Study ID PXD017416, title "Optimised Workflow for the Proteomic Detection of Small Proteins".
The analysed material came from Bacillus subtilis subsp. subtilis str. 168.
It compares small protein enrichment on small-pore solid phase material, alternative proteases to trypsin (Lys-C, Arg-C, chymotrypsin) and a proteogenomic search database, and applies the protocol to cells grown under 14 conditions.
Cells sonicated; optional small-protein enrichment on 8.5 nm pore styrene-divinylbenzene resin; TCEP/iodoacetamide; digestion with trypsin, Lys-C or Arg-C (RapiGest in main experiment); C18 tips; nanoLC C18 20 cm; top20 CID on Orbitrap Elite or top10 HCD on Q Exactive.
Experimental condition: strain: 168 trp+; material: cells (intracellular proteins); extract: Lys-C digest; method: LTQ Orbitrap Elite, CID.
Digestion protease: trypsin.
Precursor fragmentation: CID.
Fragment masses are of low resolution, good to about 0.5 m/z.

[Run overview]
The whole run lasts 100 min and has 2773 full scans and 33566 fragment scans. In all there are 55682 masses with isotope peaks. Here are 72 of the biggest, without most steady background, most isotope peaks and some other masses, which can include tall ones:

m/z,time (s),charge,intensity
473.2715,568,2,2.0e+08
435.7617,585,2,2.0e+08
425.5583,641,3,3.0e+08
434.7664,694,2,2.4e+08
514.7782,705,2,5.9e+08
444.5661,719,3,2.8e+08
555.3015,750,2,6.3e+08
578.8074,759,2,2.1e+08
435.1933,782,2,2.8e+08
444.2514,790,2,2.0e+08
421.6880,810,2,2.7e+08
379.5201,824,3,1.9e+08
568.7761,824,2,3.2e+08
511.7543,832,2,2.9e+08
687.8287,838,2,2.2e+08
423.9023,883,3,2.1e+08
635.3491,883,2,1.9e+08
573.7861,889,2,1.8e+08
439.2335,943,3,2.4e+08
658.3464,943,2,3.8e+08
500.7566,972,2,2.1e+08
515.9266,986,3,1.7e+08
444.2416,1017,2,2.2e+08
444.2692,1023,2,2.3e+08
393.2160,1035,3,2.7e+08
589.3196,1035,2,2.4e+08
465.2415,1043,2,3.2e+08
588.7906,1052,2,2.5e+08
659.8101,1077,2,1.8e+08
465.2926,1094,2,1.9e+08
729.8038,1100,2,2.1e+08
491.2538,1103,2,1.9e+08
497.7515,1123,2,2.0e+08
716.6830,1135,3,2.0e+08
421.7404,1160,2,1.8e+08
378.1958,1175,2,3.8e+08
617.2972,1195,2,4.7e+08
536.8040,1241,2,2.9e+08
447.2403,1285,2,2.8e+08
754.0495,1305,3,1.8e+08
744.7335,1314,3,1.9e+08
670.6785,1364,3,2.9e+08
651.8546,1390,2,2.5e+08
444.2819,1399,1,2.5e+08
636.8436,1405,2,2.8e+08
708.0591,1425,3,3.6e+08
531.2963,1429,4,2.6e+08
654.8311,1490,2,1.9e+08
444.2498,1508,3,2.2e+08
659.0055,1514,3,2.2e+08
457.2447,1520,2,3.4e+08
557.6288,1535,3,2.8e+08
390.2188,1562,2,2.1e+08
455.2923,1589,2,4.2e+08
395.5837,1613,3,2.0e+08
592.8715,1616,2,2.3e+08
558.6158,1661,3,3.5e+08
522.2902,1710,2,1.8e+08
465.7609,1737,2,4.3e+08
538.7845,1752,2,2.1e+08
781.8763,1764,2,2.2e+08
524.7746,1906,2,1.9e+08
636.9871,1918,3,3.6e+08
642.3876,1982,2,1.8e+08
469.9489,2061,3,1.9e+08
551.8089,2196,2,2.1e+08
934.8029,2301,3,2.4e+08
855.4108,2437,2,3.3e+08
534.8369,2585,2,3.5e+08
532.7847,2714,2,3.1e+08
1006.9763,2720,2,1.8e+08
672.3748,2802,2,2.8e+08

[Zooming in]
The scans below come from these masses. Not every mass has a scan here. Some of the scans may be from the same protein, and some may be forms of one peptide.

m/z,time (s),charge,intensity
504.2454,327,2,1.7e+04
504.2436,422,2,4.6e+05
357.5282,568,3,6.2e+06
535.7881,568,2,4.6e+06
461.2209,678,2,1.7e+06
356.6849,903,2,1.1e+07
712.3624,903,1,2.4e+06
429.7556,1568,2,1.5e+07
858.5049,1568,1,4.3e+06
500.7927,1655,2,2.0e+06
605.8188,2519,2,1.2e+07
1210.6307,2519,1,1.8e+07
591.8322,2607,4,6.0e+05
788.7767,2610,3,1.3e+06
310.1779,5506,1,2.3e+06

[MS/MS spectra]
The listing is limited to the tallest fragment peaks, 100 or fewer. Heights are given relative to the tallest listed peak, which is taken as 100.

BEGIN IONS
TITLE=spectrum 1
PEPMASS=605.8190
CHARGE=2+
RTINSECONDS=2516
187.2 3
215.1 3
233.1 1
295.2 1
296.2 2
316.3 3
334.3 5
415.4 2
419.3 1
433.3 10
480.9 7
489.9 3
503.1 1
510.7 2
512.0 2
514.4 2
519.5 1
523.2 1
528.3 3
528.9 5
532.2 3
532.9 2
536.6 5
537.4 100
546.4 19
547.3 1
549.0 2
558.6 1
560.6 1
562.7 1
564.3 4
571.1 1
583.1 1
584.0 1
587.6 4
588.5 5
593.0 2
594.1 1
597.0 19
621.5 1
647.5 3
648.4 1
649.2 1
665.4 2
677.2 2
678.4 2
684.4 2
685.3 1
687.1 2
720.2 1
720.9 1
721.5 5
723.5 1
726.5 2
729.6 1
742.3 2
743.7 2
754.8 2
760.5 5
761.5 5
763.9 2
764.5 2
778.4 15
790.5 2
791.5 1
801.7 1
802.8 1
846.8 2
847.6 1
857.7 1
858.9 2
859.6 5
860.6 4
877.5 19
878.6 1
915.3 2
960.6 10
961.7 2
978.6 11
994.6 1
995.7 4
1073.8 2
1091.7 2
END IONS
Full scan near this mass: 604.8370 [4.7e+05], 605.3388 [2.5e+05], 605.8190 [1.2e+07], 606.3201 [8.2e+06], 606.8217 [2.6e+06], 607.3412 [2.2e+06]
Peptide: STFNNTIVTIT (secure)
Explained peaks:
mz,ion
597.0,precursor-H2O^2
546.4,y5
877.5,b8
778.4,b7
978.6,b9
433.3,y4
960.6,b9-H2O
761.5,y7
760.5,b7-H2O
334.3,y3
564.3,b5
528.3,y5-H2O
316.3,y3-H2O
647.5,y6
215.1,y2-H2O
961.7,b9-H2O+i
415.4,y4-H2O
878.6,b8+i
648.4,y6+i

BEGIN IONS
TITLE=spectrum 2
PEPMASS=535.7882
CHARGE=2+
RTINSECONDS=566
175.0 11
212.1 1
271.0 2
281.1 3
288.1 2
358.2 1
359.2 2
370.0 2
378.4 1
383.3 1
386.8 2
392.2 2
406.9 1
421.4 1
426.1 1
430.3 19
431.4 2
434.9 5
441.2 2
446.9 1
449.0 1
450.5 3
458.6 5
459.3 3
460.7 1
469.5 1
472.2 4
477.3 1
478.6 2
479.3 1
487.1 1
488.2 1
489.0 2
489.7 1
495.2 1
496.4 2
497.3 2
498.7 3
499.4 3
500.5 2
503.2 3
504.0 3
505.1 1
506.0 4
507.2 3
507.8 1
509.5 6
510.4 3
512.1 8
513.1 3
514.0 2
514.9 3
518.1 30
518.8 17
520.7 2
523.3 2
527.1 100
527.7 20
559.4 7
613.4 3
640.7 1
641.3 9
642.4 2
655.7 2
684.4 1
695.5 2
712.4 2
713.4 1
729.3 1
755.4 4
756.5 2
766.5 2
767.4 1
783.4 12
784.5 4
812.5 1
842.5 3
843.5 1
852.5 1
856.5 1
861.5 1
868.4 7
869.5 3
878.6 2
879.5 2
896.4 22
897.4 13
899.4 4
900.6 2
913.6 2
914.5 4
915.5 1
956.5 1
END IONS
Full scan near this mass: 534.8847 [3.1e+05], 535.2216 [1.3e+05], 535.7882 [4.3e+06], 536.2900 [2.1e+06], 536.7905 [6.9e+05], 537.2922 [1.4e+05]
Peptide: GPGSGREAAIR (secure)
Explained peaks:
mz,ion
527.1,precursor-H2O^2
896.4,b10
527.7,precursor-NH3^2
430.3,y4
897.4,b10+i
783.4,b9
175.0,y1
641.3,b7
512.1,b6
868.4,a10
559.4,y5
899.4,y9-NH3
784.5,b9+i
513.1,b6+i
281.1,b4-H2O
842.5,y8-NH3
431.4,y4+i
359.2,y3
712.4,b8
900.6,y9-NH3+i
386.8,y7^2
642.4,b7+i
843.5,y8-NH3+i
713.4,b8+i

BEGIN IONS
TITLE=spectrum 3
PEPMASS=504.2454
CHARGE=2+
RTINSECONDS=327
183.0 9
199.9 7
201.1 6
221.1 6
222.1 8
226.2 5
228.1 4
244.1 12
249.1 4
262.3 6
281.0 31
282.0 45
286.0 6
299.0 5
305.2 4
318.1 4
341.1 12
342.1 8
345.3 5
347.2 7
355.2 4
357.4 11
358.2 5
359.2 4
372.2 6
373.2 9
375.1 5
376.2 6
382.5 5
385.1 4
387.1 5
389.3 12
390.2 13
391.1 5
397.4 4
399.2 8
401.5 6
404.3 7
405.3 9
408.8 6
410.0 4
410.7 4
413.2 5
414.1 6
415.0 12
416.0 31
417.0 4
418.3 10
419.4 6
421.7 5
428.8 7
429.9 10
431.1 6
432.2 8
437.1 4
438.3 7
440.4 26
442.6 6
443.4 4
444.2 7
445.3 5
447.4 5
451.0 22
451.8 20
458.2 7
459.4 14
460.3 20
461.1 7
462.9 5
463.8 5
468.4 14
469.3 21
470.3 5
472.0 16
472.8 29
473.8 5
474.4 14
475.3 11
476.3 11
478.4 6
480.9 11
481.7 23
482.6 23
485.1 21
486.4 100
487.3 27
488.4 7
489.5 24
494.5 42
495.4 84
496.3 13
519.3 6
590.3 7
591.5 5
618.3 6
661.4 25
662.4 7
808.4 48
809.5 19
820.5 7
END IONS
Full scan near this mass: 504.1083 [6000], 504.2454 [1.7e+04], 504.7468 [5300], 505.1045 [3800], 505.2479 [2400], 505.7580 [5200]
Peptide: AQM(+15.99)AAETAAK (secure)
Explained peaks:
mz,ion
495.4,precursor-H2O^2
808.4,y8
661.4,y7
809.5,y8+i
390.2,y4 or a4
418.3,b4
183.0,b2-NH3
373.2,y4-NH3
347.2,b3
662.4,y7+i
618.3,b6
519.3,y5

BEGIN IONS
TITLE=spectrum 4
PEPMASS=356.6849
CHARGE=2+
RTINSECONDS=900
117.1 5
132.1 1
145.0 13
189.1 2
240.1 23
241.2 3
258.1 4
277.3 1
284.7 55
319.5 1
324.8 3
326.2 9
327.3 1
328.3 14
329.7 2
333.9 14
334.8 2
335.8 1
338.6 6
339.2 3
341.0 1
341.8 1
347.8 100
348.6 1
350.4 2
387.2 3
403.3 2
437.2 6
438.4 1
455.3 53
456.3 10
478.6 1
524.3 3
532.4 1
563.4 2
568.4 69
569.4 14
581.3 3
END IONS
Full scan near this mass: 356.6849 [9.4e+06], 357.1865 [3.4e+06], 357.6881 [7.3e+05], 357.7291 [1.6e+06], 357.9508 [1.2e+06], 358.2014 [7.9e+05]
Peptide: GSIEHGL (secure)
Explained peaks:
mz,ion
347.8,precursor-H2O^2
568.4,y5
284.7,y5^2
455.3,y4
240.1,b3-H2O
328.3,y6^2
569.4,y5+i
145.0,b2
456.3,y4+i
326.2,y3
437.2,y4-H2O
117.1,a2
258.1,b3
387.2,b4
581.3,b6
524.3,b5
563.4,b6-H2O
438.4,y4-H2O+i

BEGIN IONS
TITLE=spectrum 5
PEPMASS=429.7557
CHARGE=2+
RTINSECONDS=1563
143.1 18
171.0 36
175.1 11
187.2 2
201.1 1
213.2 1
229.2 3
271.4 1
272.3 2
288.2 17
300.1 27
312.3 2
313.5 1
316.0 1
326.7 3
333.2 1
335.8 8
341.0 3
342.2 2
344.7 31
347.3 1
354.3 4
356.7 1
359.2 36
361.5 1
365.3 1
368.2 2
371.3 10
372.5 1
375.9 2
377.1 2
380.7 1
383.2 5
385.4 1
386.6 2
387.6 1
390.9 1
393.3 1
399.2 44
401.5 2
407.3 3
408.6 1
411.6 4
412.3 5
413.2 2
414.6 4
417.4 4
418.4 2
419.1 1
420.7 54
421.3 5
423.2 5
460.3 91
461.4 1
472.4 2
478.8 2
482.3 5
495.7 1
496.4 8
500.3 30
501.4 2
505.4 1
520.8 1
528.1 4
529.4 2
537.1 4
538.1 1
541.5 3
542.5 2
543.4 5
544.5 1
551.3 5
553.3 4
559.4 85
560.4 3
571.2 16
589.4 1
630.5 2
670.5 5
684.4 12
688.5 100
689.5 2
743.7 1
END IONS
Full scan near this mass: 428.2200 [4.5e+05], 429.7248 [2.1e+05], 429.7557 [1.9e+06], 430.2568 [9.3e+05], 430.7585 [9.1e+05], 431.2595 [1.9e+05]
Peptide: GLEVTAIR (secure)
Explained peaks:
mz,ion
688.5,y6
460.3,y4
559.4,y5
420.7,precursor-H2O^2
399.2,b4
359.2,y3
171.0,b2
344.7,y6^2
500.3,b5
300.1,b3
143.1,a2
288.2,y2
571.2,b6
684.4,b7
175.1,y1
371.3,a4
482.3,b5-H2O
670.5,y6-H2O
553.3,b6-H2O
560.4,y5+i
689.5,y6+i
501.4,b5+i
461.4,y4+i

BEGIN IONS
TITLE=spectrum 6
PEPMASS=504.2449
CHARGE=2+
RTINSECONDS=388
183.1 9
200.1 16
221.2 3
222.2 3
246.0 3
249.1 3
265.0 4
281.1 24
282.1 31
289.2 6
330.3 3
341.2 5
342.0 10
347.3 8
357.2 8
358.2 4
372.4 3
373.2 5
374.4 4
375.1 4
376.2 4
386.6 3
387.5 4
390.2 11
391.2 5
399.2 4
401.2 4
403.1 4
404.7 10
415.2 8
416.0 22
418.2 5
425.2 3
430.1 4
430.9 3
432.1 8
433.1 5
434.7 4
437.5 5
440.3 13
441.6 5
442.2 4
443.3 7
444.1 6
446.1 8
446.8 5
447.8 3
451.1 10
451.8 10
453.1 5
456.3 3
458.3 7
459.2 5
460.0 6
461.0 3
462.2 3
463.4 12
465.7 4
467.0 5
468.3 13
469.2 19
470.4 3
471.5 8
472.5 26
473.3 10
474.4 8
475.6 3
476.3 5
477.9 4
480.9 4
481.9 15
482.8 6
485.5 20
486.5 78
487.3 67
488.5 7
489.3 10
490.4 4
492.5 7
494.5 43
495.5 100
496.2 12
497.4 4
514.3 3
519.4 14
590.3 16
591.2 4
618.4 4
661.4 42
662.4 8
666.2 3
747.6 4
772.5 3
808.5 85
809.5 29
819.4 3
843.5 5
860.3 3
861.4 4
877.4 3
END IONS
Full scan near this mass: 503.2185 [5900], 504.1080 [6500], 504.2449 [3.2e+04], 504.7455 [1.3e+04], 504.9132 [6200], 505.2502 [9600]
The same precursor as scan 3. The peaks in common include that scan's b3, b4, y5, y7 and y8.
Peptide: AQM(+15.99)AAETAAK (secure)
Explained peaks:
mz,ion
495.5,precursor-H2O^2
808.5,y8
661.4,y7
809.5,y8+i
200.1,b2
590.3,y6
519.4,y5
390.2,y4
404.7,y8^2
489.3,b5
183.1,b2-NH3
347.3,b3
662.4,y7+i
289.2,y3
418.2,b4
843.5,b9-H2O
373.2,y4-NH3
861.4,b9
591.2,y6+i
401.2,b4-NH3
490.4,b5+i

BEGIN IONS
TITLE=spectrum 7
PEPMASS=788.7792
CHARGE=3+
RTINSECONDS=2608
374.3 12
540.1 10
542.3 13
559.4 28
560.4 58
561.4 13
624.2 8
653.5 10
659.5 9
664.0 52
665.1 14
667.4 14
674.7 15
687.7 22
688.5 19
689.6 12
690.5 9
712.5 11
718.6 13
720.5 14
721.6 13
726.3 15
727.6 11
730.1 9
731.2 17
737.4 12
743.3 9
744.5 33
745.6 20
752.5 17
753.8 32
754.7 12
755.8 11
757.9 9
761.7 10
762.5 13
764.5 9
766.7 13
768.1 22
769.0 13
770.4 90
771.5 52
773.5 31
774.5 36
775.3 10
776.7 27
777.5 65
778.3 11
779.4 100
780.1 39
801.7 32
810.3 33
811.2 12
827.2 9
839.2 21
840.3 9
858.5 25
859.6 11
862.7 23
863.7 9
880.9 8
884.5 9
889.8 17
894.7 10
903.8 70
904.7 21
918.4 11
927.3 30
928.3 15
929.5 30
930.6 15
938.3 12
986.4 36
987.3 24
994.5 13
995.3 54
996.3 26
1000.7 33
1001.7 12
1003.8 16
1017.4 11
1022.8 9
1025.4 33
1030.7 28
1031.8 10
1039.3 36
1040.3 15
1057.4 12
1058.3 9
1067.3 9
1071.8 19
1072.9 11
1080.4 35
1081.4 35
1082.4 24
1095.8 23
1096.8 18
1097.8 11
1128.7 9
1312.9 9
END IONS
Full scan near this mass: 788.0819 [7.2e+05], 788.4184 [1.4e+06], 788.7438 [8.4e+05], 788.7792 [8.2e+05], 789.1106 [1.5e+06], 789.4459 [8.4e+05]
Peptide: GPGSGREAAIRALQAAGLEVTAIR (probable)
Explained peaks:
mz,ion
903.8,b19^2
1039.3,b22^2
1000.7,y10
753.8,b16^2
801.7,y7
929.5,y9
927.3,y18^2
559.4,y5
858.5,y8
862.7,y17^2
1095.8,b23^2
839.2,b18^2
1003.8,b21^2
930.6,y9+i
718.6,b15^2 or y21^3
1001.7,y10+i
712.5,b8
859.6,y8+i
827.2,y16^2
1312.9,y13
1128.7,y11

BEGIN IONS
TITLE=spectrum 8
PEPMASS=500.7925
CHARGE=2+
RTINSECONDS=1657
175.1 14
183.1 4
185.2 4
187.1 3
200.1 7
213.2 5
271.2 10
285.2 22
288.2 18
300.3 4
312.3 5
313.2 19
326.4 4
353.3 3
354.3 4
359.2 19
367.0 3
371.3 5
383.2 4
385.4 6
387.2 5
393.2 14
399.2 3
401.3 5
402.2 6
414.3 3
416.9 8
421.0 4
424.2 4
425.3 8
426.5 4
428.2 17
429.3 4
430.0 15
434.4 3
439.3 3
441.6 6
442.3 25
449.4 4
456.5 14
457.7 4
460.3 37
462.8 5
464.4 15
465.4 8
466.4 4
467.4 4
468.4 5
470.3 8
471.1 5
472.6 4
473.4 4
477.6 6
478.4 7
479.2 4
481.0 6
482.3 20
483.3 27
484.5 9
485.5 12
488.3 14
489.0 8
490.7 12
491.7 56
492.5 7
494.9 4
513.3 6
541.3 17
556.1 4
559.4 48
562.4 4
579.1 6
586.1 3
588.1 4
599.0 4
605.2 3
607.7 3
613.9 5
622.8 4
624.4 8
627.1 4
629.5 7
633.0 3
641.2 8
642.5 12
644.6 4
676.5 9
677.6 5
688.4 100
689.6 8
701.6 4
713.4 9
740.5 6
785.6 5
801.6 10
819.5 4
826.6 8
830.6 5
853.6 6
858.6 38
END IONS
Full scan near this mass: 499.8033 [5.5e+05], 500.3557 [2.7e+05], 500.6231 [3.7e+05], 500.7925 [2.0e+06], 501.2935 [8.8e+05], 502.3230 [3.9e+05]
Against scan 5, the neutral mass is about 142.07 Da heavier. Shared peaks include that scan's y1, y2, y3, y4, y5 and y6. Shifted by that mass: scan 5's b2 to 313.2 (b4 here), b3 to 442.3 (b5 here), b4 to 541.3 (b6 here), b5 to 642.5 (b7 here), b6 to 713.4 (b8 here).
Peptide: AAGLEVTAIR (secure)
Explained peaks:
mz,ion
688.4,y6
491.7,precursor-H2O^2
559.4,y5
858.6,y8
460.3,y4
442.3,b5
285.2,a4
313.2,b4
359.2,y3
288.2,y2
541.3,b6
430.0,y8^2
175.1,y1
642.5,b7
271.2,y2-NH3 or y5-H2O^2
801.6,y7
713.4,b8
624.4,b7-H2O
689.6,y6+i
200.1,b3

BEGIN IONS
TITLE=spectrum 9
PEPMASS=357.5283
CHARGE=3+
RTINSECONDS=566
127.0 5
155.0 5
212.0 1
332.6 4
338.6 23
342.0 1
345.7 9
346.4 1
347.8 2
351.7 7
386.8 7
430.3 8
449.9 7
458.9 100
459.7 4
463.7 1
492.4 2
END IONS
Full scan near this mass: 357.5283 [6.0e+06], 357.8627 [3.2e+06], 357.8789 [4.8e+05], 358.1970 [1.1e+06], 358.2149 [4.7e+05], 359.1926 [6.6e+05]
Peptide: GPGSGREAAIR (probable)
Explained peaks:
mz,ion
458.9,y9^2
338.6,y10^3
351.7,precursor-H2O^3
449.9,y9-H2O^2
386.8,y7^2
155.0,b2
127.0,a2
347.8,b8-H2O^2
212.0,b3

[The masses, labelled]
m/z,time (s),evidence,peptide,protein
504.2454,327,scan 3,AQM(+15.99)AAETAAK,rpsK
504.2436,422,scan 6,AQM(+15.99)AAETAAK,rpsK
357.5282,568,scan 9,GPGSGREAAIR,rpsK
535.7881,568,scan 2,GPGSGREAAIR,rpsK
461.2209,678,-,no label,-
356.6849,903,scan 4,GSIEHGL,rpsK
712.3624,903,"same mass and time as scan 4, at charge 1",GSIEHGL,rpsK
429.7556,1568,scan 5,GLEVTAIR,rpsK
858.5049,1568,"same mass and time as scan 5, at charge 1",GLEVTAIR,rpsK
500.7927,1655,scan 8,AAGLEVTAIR,rpsK
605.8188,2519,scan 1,STFNNTIVTIT,rpsK
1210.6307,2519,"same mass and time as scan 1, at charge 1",STFNNTIVTIT,rpsK
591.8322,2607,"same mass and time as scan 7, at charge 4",GPGSGREAAIRALQAAGLEVTAIR,rpsK
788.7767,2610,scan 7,GPGSGREAAIRALQAAGLEVTAIR,rpsK
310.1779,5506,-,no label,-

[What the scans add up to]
- Scans 1, 2, 3, 4, 5, 6, 7, 8 and 9: 7 peptides of Small ribosomal subunit protein uS11 (rpsK, P04969). These scans cover residues 27-37, 65-81 and 90-113 of its 131 residues.